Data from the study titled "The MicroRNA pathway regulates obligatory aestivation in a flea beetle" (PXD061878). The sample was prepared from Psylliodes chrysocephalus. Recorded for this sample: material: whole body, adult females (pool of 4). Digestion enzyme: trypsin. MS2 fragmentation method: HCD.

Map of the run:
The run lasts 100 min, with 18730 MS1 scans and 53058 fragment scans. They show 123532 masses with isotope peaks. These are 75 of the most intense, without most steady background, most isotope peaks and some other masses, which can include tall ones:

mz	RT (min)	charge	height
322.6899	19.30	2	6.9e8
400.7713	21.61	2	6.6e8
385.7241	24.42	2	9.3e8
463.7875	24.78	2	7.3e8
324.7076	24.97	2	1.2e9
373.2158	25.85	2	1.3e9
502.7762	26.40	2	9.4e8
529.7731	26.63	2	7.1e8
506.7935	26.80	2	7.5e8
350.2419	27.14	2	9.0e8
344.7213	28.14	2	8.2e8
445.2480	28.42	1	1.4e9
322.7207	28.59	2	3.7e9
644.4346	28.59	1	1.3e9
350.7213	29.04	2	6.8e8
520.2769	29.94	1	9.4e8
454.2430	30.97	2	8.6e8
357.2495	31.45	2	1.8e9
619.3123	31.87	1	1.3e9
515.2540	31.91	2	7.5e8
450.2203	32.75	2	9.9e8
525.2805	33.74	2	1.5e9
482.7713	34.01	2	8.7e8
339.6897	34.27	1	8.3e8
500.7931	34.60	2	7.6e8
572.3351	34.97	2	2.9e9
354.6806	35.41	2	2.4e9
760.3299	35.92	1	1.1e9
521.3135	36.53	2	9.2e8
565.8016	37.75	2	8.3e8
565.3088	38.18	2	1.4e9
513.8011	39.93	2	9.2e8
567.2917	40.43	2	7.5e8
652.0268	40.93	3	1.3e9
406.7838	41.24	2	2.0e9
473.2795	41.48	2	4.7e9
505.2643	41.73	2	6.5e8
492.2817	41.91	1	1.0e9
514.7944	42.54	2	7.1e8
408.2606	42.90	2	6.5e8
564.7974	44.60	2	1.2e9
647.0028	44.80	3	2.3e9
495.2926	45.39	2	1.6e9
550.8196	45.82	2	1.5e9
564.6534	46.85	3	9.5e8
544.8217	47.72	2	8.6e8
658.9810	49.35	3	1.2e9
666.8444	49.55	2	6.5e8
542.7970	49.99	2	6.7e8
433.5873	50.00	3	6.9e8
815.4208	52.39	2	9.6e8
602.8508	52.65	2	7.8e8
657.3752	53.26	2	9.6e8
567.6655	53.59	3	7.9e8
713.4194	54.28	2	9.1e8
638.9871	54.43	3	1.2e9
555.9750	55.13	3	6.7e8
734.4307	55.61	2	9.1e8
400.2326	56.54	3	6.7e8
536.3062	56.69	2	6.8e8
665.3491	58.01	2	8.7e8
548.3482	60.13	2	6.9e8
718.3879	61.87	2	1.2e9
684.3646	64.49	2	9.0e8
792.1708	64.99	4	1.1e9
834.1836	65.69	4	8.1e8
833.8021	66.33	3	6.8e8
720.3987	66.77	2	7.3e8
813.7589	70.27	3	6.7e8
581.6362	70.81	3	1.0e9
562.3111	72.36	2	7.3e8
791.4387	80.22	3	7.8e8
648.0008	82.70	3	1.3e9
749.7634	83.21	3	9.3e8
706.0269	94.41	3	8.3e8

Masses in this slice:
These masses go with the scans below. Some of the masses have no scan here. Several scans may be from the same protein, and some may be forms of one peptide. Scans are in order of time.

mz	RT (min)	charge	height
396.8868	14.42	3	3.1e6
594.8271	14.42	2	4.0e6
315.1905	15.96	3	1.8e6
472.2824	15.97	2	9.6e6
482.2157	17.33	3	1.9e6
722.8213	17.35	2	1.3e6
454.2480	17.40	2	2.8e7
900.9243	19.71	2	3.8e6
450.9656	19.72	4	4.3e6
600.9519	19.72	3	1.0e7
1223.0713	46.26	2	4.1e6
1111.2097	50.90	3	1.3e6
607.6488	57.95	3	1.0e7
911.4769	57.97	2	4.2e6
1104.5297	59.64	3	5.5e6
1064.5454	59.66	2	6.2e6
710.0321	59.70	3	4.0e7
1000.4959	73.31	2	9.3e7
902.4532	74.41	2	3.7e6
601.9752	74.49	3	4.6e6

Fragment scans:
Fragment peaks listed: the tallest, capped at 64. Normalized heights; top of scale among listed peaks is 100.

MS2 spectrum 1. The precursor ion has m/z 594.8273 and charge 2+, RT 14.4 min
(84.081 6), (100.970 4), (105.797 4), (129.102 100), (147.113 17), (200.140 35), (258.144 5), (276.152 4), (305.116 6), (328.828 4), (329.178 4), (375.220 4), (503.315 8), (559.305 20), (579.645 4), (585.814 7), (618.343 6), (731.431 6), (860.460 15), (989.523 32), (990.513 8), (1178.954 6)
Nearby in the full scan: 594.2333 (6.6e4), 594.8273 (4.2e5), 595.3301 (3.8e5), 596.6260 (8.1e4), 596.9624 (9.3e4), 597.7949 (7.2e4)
Fragment annotation: 147.113 is y1, 276.152 is y2, 375.220 is y3, 503.315 is y4, 618.343 is y5, 731.431 is y6, 860.460 is y7, 989.523 is y8, 559.305 is y9^2, 200.140 is b2, 329.178 is b3, 129.102 is y1-H2O, 258.144 is y2-H2O, 585.814 is precursor-H2O^2, 84.081 is Imm-K-NH3
Candidate: AKEELDKVEK
Confidence in the match: very strong
Source protein: Calreticulin (PSYICH_LOCUS3617, A0A9P0CJQ3)

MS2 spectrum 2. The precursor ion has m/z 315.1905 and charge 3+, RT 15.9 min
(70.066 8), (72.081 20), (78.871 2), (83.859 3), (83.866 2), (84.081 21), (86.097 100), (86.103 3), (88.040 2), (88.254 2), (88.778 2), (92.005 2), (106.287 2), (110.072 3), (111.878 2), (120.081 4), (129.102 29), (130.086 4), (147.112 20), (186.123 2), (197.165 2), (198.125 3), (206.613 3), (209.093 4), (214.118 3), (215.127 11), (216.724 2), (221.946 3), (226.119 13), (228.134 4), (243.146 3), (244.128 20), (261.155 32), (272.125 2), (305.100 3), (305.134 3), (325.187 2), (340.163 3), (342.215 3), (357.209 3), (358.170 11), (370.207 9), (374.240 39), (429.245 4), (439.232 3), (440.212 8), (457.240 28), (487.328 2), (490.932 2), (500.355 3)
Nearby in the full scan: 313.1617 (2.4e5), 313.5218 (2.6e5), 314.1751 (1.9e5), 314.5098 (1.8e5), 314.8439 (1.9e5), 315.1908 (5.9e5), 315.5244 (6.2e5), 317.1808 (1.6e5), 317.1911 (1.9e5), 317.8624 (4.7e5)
Fragment annotation: 147.112 is y1, 261.155 is y2, 374.240 is y3, 487.328 is y4, 244.128 is b2, 358.170 is b3, 457.240 is b4, 129.102 is y1-H2O, 130.086 is y1-NH3, 243.146 is y2-H2O, 357.209 is y3-NH3, 226.119 is b2-H2O, 340.163 is b3-H2O, 439.232 is b4-H2O, 440.212 is b4-NH3, 88.040 is a1, 429.245 is a4, 186.123 is internal-NV-CO, 214.118 is internal-NV, 228.134 is internal-IN, 342.215 is internal-KNV, 72.081 is Imm-V, 84.081 is Imm-K-NH3, 86.097 is Imm-L/I
Candidate: DKNVLINK
Confidence in the match: very strong
Source protein: Calreticulin (PSYICH_LOCUS3617, A0A9P0CJQ3)

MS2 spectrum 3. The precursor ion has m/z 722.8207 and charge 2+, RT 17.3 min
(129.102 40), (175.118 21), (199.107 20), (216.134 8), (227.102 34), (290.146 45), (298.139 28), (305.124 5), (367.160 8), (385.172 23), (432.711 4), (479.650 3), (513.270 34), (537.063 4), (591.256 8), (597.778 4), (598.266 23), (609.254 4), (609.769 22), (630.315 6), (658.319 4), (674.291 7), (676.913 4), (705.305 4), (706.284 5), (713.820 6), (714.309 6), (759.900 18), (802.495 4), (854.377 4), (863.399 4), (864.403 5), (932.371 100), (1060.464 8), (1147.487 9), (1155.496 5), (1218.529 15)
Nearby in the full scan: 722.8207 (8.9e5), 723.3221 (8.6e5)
Fragment annotation: 175.118 is y1, 290.146 is y2, 591.256 is y4, 706.284 is y5, 932.371 is y7, 1060.464 is y8, 1147.487 is y9, 1218.529 is y10, 609.769 is y10^2, 674.291 is y11^2, 227.102 is b2, 298.139 is b3, 385.172 is b4, 513.270 is b5, 854.377 is b8, 1155.496 is b10, 367.160 is b4-H2O, 199.107 is a2, 713.820 is precursor-H2O^2, 714.309 is precursor-NH3^2, 216.134 is internal-SK
Candidate: PEASKPEDWDDR
Confidence in the match: very strong
Source protein: Calreticulin (PSYICH_LOCUS3617, A0A9P0CJQ3)

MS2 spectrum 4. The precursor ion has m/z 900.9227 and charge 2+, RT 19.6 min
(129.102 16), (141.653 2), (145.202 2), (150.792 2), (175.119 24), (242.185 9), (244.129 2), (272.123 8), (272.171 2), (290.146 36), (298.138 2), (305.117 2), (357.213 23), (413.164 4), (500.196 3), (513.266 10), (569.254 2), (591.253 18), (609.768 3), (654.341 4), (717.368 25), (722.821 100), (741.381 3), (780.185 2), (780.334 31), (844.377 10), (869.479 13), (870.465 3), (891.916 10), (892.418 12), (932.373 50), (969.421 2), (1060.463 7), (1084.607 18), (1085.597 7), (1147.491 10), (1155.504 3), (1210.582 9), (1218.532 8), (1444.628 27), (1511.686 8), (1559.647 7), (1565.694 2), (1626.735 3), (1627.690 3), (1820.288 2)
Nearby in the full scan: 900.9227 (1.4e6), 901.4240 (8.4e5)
Against scan 3, the neutral mass is about 356.20 Da heavier. The peaks in common include that scan's y1, y2, y4, y7, y8, y9, y10 and y10^2. Moved by the same mass: that scan's b3 to 654.341 (b6 here), b4 to 741.381 (b7 here), b5 to 869.479 (b8 here), b8 to 1210.582 (b11 here), b10 to 1511.686 (b13 here).
Fragment annotation: 175.119 is y1, 290.146 is y2, 591.253 is y4, 932.373 is y7, 1060.463 is y8, 1147.491 is y9, 1218.532 is y10, 609.768 is y10^2, 1444.628 is y12, 722.821 is y12^2, 1559.647 is y13, 780.334 is y13^2, 844.377 is y14^2, 242.185 is b2, 357.213 is b3, 654.341 is b6, 741.381 is b7, 869.479 is b8, 1210.582 is b11, 1511.686 is b13, 1626.735 is b14, 891.916 is precursor-H2O^2, 892.418 is precursor-NH3^2, 244.129 is internal-KD, 298.138 is internal-PEA, 413.164 is internal-DPEA, 513.266 is internal-PEASK
Candidate: IKDPEASKPEDWDDR
Confidence in the match: very strong
Source protein: Calreticulin (PSYICH_LOCUS3617, A0A9P0CJQ3)

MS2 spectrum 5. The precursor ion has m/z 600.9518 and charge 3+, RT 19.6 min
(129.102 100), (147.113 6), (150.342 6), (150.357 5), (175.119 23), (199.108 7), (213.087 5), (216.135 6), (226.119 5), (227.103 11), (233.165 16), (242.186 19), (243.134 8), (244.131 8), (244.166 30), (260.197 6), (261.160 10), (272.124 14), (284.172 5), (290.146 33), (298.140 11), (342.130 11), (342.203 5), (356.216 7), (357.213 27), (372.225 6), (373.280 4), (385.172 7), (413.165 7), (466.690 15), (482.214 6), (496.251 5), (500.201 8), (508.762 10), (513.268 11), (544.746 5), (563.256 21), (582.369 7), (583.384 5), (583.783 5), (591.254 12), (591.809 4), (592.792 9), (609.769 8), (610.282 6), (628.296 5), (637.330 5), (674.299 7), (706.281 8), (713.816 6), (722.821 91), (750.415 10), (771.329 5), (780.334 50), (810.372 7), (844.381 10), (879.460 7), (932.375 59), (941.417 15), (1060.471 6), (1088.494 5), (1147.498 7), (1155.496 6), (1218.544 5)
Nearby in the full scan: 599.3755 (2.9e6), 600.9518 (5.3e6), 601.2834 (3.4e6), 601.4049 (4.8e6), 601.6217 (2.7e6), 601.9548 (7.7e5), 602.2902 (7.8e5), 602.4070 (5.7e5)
The same neutral mass as scan 4, at another charge and at about the same time. Recurring here: that scan's y7, y8, y9, y10, y10^2, y12^2, y13^2 and y14^2.
Fragment annotation: 175.119 is y1, 290.146 is y2, 591.254 is y4, 706.281 is y5, 932.375 is y7, 466.690 is y7^2, 1060.471 is y8, 1147.498 is y9, 1218.544 is y10, 609.769 is y10^2, 674.299 is y11^2, 722.821 is y12^2, 482.214 is y12^3, 780.334 is y13^2, 844.381 is y14^2, 563.256 is y14^3, 242.186 is b2, 357.213 is b3, 713.816 is y12-H2O^2, 771.329 is y13-H2O^2, 199.108 is internal-PE-CO, 213.087 is internal-DP, 216.135 is internal-SK, 227.103 is internal-PE, 244.131 is internal-KD, 298.140 is internal-PEA, 342.130 is internal-DPE, 385.172 is internal-PEAS, 413.165 is internal-DPEA, 513.268 is internal-PEASK
Candidate: IKDPEASKPEDWDDR
Confidence in the match: very strong
Source protein: Calreticulin (PSYICH_LOCUS3617, A0A9P0CJQ3)

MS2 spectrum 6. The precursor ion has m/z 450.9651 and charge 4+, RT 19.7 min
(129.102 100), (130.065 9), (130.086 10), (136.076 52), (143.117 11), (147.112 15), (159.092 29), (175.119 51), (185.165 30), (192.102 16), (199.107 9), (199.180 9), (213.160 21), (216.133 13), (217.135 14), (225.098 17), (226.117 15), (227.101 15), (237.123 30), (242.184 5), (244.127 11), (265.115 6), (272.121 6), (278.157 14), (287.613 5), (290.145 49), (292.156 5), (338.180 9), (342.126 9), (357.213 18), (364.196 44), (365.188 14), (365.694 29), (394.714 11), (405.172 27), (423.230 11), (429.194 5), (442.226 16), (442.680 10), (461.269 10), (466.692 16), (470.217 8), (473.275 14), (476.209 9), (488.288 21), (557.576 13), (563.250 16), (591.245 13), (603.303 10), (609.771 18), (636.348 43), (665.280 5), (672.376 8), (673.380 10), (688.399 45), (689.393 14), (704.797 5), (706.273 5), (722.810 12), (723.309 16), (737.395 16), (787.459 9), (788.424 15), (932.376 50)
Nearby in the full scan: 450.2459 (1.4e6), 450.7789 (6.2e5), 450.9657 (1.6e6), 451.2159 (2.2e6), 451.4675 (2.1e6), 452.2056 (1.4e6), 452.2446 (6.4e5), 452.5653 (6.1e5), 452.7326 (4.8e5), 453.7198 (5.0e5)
The same neutral mass as scan 4, at another charge and at about the same time. The peaks in common include scan 4's b2, b3, y1, y2, y4, y7, y10^2 and y12^2.
Fragment annotation: 175.119 is y1, 290.145 is y2, 405.172 is y3, 591.245 is y4, 706.273 is y5, 932.376 is y7, 466.692 is y7^2, 609.771 is y10^2, 722.810 is y12^2, 563.250 is y14^3, 242.184 is b2, 357.213 is b3, 292.156 is b5^2, 287.613 is y4-NH3^2, 665.280 is y11-H2O^2, 342.126 is internal-DPE, 442.226 is internal-SKPE, 159.092 is Imm-W, 723.309 is y12^2 13C
Candidate: IKDPEASKPEDWDDR
Confidence in the match: very strong
Source protein: Calreticulin (PSYICH_LOCUS3617, A0A9P0CJQ3)

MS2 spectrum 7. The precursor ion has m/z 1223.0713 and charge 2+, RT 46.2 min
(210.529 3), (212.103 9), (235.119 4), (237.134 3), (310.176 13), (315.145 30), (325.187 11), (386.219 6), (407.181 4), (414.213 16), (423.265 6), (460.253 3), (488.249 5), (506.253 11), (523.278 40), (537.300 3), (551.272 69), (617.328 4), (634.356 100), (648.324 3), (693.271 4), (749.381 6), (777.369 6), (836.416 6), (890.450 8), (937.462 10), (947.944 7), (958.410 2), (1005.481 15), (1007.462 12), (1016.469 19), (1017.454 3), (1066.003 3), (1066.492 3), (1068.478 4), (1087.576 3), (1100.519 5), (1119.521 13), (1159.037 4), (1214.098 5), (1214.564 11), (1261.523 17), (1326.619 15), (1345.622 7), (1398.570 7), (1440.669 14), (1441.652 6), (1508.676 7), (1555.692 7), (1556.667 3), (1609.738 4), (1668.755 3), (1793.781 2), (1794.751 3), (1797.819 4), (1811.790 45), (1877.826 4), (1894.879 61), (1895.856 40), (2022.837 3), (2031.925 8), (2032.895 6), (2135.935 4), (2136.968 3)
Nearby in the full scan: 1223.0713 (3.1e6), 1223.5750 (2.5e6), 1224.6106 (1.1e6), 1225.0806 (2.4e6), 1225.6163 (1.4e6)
Fragment annotation: 310.176 is y2, 423.265 is y3, 537.300 is y4, 634.356 is y5, 749.381 is y6, 836.416 is y7, 937.462 is y8, 1100.519 is y9, 1326.619 is y11, 1440.669 is y12, 1555.692 is y13, 1668.755 is y14, 1797.819 is y15, 1894.879 is y16, 947.944 is y16^2, 2031.925 is y17, 1016.469 is y17^2, 1066.003 is y18^2, 1159.037 is y19^2, 315.145 is b3, 414.213 is b4, 551.272 is b5, 648.324 is b6, 777.369 is b7, 890.450 is b8, 1005.481 is b9, 1119.521 is b10, 1345.622 is b12, 1508.676 is b13, 1609.738 is b14, 1811.790 is b16, 1068.478 is b19^2, 617.328 is y5-NH3, 1877.826 is y16-NH3, 1007.462 is y17-H2O^2, 1793.781 is b16-H2O, 1794.751 is b16-NH3, 386.219 is a4, 523.278 is a5, 1214.564 is precursor-NH3^2, 212.103 is internal-NP, 235.119 is internal-HP, 237.134 is internal-VH, 325.187 is internal-PNL, 488.249 is internal-PNLY, 693.271 is internal-PEYTSD
Candidate: GAWVHPEIDNPEYTSDPNLYK
Confidence in the match: very strong
Source protein: Calreticulin (PSYICH_LOCUS3617, A0A9P0CJQ3)

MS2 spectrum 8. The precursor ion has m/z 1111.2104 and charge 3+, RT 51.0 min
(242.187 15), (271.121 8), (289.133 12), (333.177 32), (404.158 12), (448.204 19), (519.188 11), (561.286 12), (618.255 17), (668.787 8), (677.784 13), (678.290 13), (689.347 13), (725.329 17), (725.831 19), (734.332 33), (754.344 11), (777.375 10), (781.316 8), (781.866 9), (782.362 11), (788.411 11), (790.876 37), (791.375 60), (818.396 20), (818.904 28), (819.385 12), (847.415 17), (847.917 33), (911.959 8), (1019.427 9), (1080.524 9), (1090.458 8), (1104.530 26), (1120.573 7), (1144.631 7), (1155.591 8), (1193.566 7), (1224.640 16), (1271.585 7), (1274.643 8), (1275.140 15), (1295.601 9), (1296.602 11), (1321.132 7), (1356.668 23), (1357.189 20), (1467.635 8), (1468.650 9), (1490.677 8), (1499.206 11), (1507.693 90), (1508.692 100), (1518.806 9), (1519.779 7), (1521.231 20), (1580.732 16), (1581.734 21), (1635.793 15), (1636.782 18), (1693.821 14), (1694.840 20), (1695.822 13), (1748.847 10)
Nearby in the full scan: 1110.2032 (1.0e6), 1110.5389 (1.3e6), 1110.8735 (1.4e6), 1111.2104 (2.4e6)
Fragment annotation: 333.177 is y3, 448.204 is y4, 561.286 is y5, 689.347 is y6, 788.411 is y7, 1080.524 is y9, 1295.601 is y11, 1507.693 is y13, 754.344 is y13^2, 1635.793 is y14, 818.396 is y14^2, 1748.847 is y15, 1155.591 is y20^2, 1274.643 is y22^2, 289.133 is b2, 404.158 is b3, 519.188 is b4, 618.255 is b5, 781.316 is b6, 1019.427 is b8, 1090.458 is b9, 677.784 is b11^2, 1467.635 is b12, 734.332 is b12^2, 1580.732 is b13, 790.876 is b13^2, 1693.821 is b14, 847.415 is b14^2, 1490.677 is y13-NH3, 271.121 is b2-H2O, 668.787 is b11-H2O^2, 725.329 is b12-H2O^2, 725.831 is b12-NH3^2, 781.866 is b13-H2O^2, 782.362 is b13-NH3^2, 1104.530 is precursor-NH3^3, 242.187 is internal-IK, 678.290 is b11^2 13C, 791.375 is b13^2 13C, 818.904 is y14^2 13C, 847.917 is b14^2 13C, 1275.140 is y22^2 13C, 1296.602 is y11 13C, 1468.650 is b12 13C, 1508.692 is y13 13C, 1581.734 is b13 13C
Candidate: C[Carbamidomethyl]KDDVYTHAYTLIIKPDNTYEVQIDGEK with an M+3 precursor
Confidence in the match: strong
Runners-up: C[Carbamidomethyl]KDDVYTHAYTLIIKPDN[Deamidated]TYEVQIDGEK with an M+2 precursor (very weak)
Source protein: Calreticulin (PSYICH_LOCUS3617, A0A9P0CJQ3)

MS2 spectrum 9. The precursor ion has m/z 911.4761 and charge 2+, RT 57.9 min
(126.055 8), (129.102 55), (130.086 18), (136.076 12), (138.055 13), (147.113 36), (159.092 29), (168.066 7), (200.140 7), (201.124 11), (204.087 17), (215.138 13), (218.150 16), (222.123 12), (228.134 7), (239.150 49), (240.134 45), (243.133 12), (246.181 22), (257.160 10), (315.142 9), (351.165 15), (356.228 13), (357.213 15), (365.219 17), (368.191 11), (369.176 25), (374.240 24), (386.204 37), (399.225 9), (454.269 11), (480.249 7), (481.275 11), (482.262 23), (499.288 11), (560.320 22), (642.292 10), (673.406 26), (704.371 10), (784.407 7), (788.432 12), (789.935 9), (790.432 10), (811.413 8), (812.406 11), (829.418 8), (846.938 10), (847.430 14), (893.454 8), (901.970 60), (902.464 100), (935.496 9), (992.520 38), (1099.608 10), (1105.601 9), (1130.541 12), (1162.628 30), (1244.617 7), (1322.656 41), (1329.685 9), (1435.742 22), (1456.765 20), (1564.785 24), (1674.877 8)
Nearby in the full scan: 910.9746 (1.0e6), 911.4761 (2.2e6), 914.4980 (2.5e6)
Fragment annotation: 147.113 is y1, 246.181 is y2, 374.240 is y3, 560.320 is y4, 673.406 is y5, 788.432 is y6, 935.496 is y7, 992.520 is y8, 1105.601 is y9, 1162.628 is y10, 1322.656 is y11, 1435.742 is y12, 1564.785 is y13, 846.938 is y14^2, 257.160 is b2, 386.204 is b3, 499.288 is b4, 829.418 is b7, 129.102 is y1-H2O, 130.086 is y1-NH3, 356.228 is y3-H2O, 357.213 is y3-NH3, 1674.877 is y14-H2O, 239.150 is b2-H2O, 240.134 is b2-NH3, 368.191 is b3-H2O, 369.176 is b3-NH3, 481.275 is b4-H2O, 482.262 is b4-NH3, 642.292 is b5-NH3, 811.413 is b7-H2O, 812.406 is b7-NH3, 1130.541 is b10-H2O, 901.970 is precursor-H2O^2, 902.464 is precursor-NH3^2, 200.140 is internal-QV-CO, 215.138 is internal-EI-CO, 228.134 is internal-QV, 243.133 is internal-EI, 315.142 is internal-WQ, 159.092 is Imm-W
Candidate: QKEIC[Carbamidomethyl]GLGFDLWQVK with an M+1 precursor
Confidence in the match: very strong
Source protein: Calreticulin (PSYICH_LOCUS3617, A0A9P0CJQ3)

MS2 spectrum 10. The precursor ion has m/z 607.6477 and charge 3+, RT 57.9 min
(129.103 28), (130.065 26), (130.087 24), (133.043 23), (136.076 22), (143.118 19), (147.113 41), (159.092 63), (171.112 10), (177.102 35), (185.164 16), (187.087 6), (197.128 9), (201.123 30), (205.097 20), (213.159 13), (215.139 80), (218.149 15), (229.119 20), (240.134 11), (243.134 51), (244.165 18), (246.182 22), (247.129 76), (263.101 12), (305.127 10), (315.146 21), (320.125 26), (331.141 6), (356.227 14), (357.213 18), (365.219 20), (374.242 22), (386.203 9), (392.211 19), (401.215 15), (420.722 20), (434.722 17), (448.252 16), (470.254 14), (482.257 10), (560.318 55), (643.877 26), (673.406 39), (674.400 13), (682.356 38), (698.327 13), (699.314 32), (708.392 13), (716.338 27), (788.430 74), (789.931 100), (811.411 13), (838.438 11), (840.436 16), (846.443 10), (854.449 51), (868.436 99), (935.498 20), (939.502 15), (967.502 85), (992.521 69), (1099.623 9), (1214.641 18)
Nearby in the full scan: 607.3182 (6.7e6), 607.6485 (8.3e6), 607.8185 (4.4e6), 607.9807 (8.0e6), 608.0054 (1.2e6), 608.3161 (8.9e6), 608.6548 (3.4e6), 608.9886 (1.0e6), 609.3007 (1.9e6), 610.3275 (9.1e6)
Fragment annotation: 147.113 is y1, 246.182 is y2, 374.242 is y3, 560.318 is y4, 673.406 is y5, 788.430 is y6, 935.498 is y7, 992.521 is y8, 386.203 is b3, 716.338 is b6, 129.103 is y1-H2O, 130.087 is y1-NH3, 356.227 is y3-H2O, 357.213 is y3-NH3, 838.438 is y14-NH3^2, 240.134 is b2-NH3, 482.257 is b4-NH3, 698.327 is b6-H2O, 699.314 is b6-NH3, 811.411 is b7-H2O, 868.436 is b8-H2O, 434.722 is b8-H2O^2, 320.125 is internal-GFD, 331.141 is internal-IC[Carbamidomethyl]G, 133.043 is Imm-C(cam), 159.092 is Imm-W
Candidate: QKEIC[Carbamidomethyl]GLGFDLWQVK
Confidence in the match: very strong
Source protein: Calreticulin (PSYICH_LOCUS3617, A0A9P0CJQ3)

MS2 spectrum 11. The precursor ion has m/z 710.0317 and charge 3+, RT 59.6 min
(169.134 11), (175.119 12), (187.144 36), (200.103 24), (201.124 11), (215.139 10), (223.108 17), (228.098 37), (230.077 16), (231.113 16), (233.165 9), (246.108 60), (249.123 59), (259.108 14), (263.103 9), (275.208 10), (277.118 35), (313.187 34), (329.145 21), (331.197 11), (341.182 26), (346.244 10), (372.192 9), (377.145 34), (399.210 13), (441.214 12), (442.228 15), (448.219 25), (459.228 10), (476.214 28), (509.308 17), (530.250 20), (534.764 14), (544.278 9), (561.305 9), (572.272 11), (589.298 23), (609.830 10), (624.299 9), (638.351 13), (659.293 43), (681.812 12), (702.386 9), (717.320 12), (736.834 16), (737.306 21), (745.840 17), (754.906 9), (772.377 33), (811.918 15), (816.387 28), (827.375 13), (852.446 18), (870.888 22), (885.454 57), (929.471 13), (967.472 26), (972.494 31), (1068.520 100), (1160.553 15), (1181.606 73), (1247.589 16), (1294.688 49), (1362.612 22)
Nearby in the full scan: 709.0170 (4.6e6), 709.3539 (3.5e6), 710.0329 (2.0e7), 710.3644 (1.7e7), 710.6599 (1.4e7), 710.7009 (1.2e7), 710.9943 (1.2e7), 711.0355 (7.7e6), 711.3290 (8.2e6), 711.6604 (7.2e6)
Fragment annotation: 275.208 is y2, 346.244 is y3, 509.308 is y4, 638.351 is y5, 852.446 is y7, 967.472 is y8, 1068.520 is y9, 534.764 is y9^2, 1181.606 is y10, 1294.688 is y11, 811.918 is y14^2, 885.454 is y15^2, 246.108 is b3, 228.098 is b3-H2O, 341.182 is b4-H2O, 717.320 is b7-H2O, 816.387 is b8-H2O, 929.471 is b9-H2O, 187.144 is internal-TI-CO, 215.139 is internal-TI, 230.077 is internal-DN, 263.103 is internal-FD, 329.145 is internal-DNV, 377.145 is internal-FDN, 442.228 is internal-DNVL, 476.214 is internal-FDNV
Candidate: SGTIFDNVLITDDVEYAKK
Confidence in the match: very strong
Source protein: Calreticulin (PSYICH_LOCUS3617, A0A9P0CJQ3)
Probably mixed in: EFLSYQDSGMSLIEMSHR [z=3] - 175.119 is y1, 277.118 is b2, 399.210 is y3, 530.250 is y4, 659.293 is y5, 772.377 is y6, 972.494 is y8, 1160.553 is y10, 1247.589 is y11, 1362.612 is y12

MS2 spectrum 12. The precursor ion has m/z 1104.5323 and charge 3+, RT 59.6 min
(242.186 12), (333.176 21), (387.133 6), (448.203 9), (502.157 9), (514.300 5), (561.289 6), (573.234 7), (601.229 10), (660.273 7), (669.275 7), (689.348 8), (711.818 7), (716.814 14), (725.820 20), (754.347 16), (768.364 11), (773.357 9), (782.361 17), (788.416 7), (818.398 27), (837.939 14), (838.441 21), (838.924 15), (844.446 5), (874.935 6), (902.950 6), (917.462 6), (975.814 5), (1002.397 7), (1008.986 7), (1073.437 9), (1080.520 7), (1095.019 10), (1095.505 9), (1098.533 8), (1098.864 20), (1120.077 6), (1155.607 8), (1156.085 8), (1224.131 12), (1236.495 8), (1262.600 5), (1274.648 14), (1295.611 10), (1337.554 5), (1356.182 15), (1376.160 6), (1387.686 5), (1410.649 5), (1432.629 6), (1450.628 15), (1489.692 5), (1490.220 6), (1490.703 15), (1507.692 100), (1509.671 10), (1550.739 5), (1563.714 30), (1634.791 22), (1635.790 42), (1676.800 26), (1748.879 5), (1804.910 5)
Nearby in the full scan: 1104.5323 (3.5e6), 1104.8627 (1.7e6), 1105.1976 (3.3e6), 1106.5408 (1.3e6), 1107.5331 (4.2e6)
Fragment annotation: 333.176 is y3, 448.203 is y4, 561.289 is y5, 689.348 is y6, 788.416 is y7, 917.462 is y8, 1080.520 is y9, 1295.611 is y11, 1410.649 is y12, 1507.692 is y13, 754.347 is y13^2, 1635.790 is y14, 818.398 is y14^2, 1748.879 is y15, 874.935 is y15^2, 1120.077 is y19^2, 1155.607 is y20^2, 1224.131 is y21^2, 1274.648 is y22^2, 1356.182 is y23^2, 387.133 is b3, 502.157 is b4, 601.229 is b5, 1002.397 is b8, 1073.437 is b9, 1236.495 is b10, 1337.554 is b11, 669.275 is b11^2, 1450.628 is b12, 725.820 is b12^2, 1563.714 is b13, 782.361 is b13^2, 1676.800 is b14, 1804.910 is b15, 902.950 is b15^2, 1008.986 is b17^2, 1262.600 is b21^2, 1376.160 is b23^2, 1490.220 is b25^2, 1489.692 is y13-H2O, 660.273 is b11-H2O^2, 1432.629 is b12-H2O, 716.814 is b12-H2O^2, 773.357 is b13-H2O^2, 573.234 is a5, 1098.533 is precursor-H2O^3, 1098.864 is precursor-NH3^3, 242.186 is internal-IK
Candidate: C[Pyro-carbamidomethyl]KDDVYTHAYTLIIKPDNTYEVQIDGEK
Confidence in the match: moderate
Source protein: Calreticulin (PSYICH_LOCUS3617, A0A9P0CJQ3), if the peptide is right

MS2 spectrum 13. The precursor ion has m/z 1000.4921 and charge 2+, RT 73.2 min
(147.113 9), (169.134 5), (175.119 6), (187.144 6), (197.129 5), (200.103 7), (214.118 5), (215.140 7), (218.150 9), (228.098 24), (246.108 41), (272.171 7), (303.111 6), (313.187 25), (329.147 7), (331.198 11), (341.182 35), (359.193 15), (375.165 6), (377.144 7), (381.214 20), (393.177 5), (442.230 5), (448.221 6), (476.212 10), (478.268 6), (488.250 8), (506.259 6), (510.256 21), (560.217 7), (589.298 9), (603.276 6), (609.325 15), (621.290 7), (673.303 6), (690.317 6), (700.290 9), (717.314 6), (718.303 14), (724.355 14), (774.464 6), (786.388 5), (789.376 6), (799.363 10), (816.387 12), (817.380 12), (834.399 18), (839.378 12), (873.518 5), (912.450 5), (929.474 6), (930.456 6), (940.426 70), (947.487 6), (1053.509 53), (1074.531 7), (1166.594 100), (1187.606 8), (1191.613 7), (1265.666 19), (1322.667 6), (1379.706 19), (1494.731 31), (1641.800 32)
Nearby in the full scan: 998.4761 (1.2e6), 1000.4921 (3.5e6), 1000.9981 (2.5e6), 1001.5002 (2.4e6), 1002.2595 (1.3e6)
Against scan 11, the neutral mass is about 128.10 Da lighter. Recurring here: scan 11's b3. Moved by the same mass: scan 11's y4 to 381.214 (y3 here), y5 to 510.256 (y4 here), y7 to 724.355 (y6 here), y8 to 839.378 (y7 here), y9 to 940.426 (y8 here).
Fragment annotation: 147.113 is y1, 218.150 is y2, 381.214 is y3, 510.256 is y4, 609.325 is y5, 724.355 is y6, 839.378 is y7, 940.426 is y8, 1053.509 is y9, 1166.594 is y10, 1265.666 is y11, 1379.706 is y12, 1494.731 is y13, 1641.800 is y14, 246.108 is b3, 359.193 is b4, 506.259 is b5, 621.290 is b6, 834.399 is b8, 947.487 is b9, 228.098 is b3-H2O, 341.182 is b4-H2O, 488.250 is b5-H2O, 603.276 is b6-H2O, 717.314 is b7-H2O, 718.303 is b7-NH3, 816.387 is b8-H2O, 817.380 is b8-NH3, 929.474 is b9-H2O, 930.456 is b9-NH3, 331.198 is a4, 478.268 is a5, 187.144 is internal-TI-CO, 197.129 is internal-TI-H2O, 214.118 is internal-NV, 215.140 is internal-TI, 329.147 is internal-DNV, 377.144 is internal-FDN, 442.230 is internal-DNVL, 476.212 is internal-FDNV
Candidate: SGTIFDNVLITDDVEYAK
Confidence in the match: very strong
Source protein: Calreticulin (PSYICH_LOCUS3617, A0A9P0CJQ3)

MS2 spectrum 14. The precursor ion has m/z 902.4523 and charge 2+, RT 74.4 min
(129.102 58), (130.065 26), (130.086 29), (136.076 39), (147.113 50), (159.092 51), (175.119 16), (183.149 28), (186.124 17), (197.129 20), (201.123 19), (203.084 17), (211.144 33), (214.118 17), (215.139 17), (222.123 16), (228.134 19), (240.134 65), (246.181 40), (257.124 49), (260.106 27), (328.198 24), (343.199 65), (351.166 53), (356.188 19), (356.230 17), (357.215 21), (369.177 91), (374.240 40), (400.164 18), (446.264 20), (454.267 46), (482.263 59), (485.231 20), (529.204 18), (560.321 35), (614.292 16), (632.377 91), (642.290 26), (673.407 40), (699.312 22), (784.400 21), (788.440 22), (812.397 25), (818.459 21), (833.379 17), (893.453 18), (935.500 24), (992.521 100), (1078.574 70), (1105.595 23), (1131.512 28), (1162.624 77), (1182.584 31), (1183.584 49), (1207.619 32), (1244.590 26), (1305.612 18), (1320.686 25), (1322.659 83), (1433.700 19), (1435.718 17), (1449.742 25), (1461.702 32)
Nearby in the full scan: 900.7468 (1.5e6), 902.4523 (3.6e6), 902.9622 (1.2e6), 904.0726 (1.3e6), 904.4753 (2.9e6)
Compared with scan 10, the neutral mass is about 17.03 Da lighter. Recurring here: scan 10's y1, y2, y3, y4, y5, y7 and y8. Moved by the same mass: scan 10's b3 to 369.177, b6 to 699.312.
Fragment annotation: 147.113 is y1, 246.181 is y2, 374.240 is y3, 560.321 is y4, 673.407 is y5, 935.500 is y7, 992.521 is y8, 1105.595 is y9, 1162.624 is y10, 1322.659 is y11, 240.134 is b2, 369.177 is b3, 482.263 is b4, 642.290 is b5, 699.312 is b6, 812.397 is b7, 1131.512 is b10, 1244.590 is b11, 129.102 is y1-H2O, 130.086 is y1-NH3, 356.230 is y3-H2O, 357.215 is y3-NH3, 222.123 is b2-H2O, 351.166 is b3-H2O, 614.292 is b11-NH3^2, 454.267 is a4, 784.400 is a7, 893.453 is precursor-H2O^2, 228.134 is internal-QV, 159.092 is Imm-W
Candidate: [Gln->pyro-Glu]-QKEIC[Carbamidomethyl]GLGFDLWQVK
Confidence in the match: strong
Source protein: Calreticulin (PSYICH_LOCUS3617, A0A9P0CJQ3)

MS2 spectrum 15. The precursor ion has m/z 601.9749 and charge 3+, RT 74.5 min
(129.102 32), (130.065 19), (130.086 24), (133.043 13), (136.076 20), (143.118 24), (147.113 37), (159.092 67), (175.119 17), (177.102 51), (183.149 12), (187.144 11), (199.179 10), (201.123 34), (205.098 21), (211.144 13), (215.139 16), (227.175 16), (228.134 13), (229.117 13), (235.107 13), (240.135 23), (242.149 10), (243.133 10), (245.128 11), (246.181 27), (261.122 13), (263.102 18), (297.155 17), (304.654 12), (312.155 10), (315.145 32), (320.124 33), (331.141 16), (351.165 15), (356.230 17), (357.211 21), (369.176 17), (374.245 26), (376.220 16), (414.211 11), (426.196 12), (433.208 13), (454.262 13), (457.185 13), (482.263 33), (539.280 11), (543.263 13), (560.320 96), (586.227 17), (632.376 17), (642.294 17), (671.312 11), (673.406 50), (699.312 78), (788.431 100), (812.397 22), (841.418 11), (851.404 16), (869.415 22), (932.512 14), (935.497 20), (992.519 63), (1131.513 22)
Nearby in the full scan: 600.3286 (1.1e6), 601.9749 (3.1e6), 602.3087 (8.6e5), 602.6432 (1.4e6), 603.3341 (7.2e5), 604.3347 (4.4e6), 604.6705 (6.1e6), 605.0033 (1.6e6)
The same neutral mass as scan 14, in a different charge state and at about the same time. Recurring here: that scan's b7, b10, y1, y2, y4, y5, y7 and y8.
Fragment annotation: 147.113 is y1, 246.181 is y2, 560.320 is y4, 673.406 is y5, 788.431 is y6, 935.497 is y7, 992.519 is y8, 240.135 is b2, 369.176 is b3, 482.263 is b4, 642.294 is b5, 699.312 is b6, 812.397 is b7, 869.415 is b8, 1131.513 is b10, 129.102 is y1-H2O, 130.086 is y1-NH3, 356.230 is y3-H2O, 357.211 is y3-NH3, 351.165 is b3-H2O, 851.404 is b8-H2O, 841.418 is a8, 177.102 is internal-GF-CO, 201.123 is internal-DL-CO, 205.098 is internal-GF, 215.139 is internal-EI-CO, 228.134 is internal-QV, 229.117 is internal-DL, 235.107 is internal-FD-CO, 243.133 is internal-EI, 263.102 is internal-FD, 315.145 is internal-WQ, 320.124 is internal-GFD, 331.141 is internal-IC[Carbamidomethyl]G, 414.211 is internal-WQV, 433.208 is internal-LGFD, 133.043 is Imm-C(cam), 159.092 is Imm-W
Candidate: [Gln->pyro-Glu]-QKEIC[Carbamidomethyl]GLGFDLWQVK
Confidence in the match: very strong
Source protein: Calreticulin (PSYICH_LOCUS3617, A0A9P0CJQ3)

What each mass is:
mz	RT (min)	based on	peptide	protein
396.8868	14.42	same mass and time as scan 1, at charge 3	AKEELDKVEK	Calreticulin (A0A9P0CJQ3)
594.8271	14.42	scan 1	AKEELDKVEK	Calreticulin (A0A9P0CJQ3)
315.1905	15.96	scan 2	DKNVLINK	Calreticulin (A0A9P0CJQ3)
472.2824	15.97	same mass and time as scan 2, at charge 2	DKNVLINK	Calreticulin (A0A9P0CJQ3)
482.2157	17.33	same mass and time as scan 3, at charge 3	PEASKPEDWDDR	Calreticulin (A0A9P0CJQ3)
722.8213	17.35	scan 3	PEASKPEDWDDR	Calreticulin (A0A9P0CJQ3)
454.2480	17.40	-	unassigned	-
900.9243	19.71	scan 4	IKDPEASKPEDWDDR	Calreticulin (A0A9P0CJQ3)
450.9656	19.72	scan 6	IKDPEASKPEDWDDR	Calreticulin (A0A9P0CJQ3)
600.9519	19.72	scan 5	IKDPEASKPEDWDDR	Calreticulin (A0A9P0CJQ3)
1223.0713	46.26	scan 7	GAWVHPEIDNPEYTSDPNLYK	Calreticulin (A0A9P0CJQ3)
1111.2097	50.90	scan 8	C[Carbamidomethyl]KDDVYTHAYTLIIKPDNTYEVQIDGEK with an M+3 precursor	Calreticulin (A0A9P0CJQ3)
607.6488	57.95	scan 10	QKEIC[Carbamidomethyl]GLGFDLWQVK	Calreticulin (A0A9P0CJQ3)
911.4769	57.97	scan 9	QKEIC[Carbamidomethyl]GLGFDLWQVK with an M+1 precursor	Calreticulin (A0A9P0CJQ3)
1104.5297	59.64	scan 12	C[Pyro-carbamidomethyl]KDDVYTHAYTLIIKPDNTYEVQIDGEK (uncertain)	Calreticulin (A0A9P0CJQ3), if the peptide is right
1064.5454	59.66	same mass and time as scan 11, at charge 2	SGTIFDNVLITDDVEYAKK	Calreticulin (A0A9P0CJQ3)
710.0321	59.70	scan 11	SGTIFDNVLITDDVEYAKK	Calreticulin (A0A9P0CJQ3)
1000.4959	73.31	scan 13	SGTIFDNVLITDDVEYAK	Calreticulin (A0A9P0CJQ3)
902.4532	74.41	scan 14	[Gln->pyro-Glu]-QKEIC[Carbamidomethyl]GLGFDLWQVK	Calreticulin (A0A9P0CJQ3)
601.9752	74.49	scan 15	[Gln->pyro-Glu]-QKEIC[Carbamidomethyl]GLGFDLWQVK	Calreticulin (A0A9P0CJQ3)

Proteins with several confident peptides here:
- Scans 1, 2, 3, 4, 5, 6, 7, 8, 9, 10, 11, 13, 14 and 15: 9 peptides of Calreticulin (PSYICH_LOCUS3617, A0A9P0CJQ3). These scans cover residues 151-158, 162-189, 207-221, 286-340 and 355-364 of its 401 residues. Scan 12 may belong here too.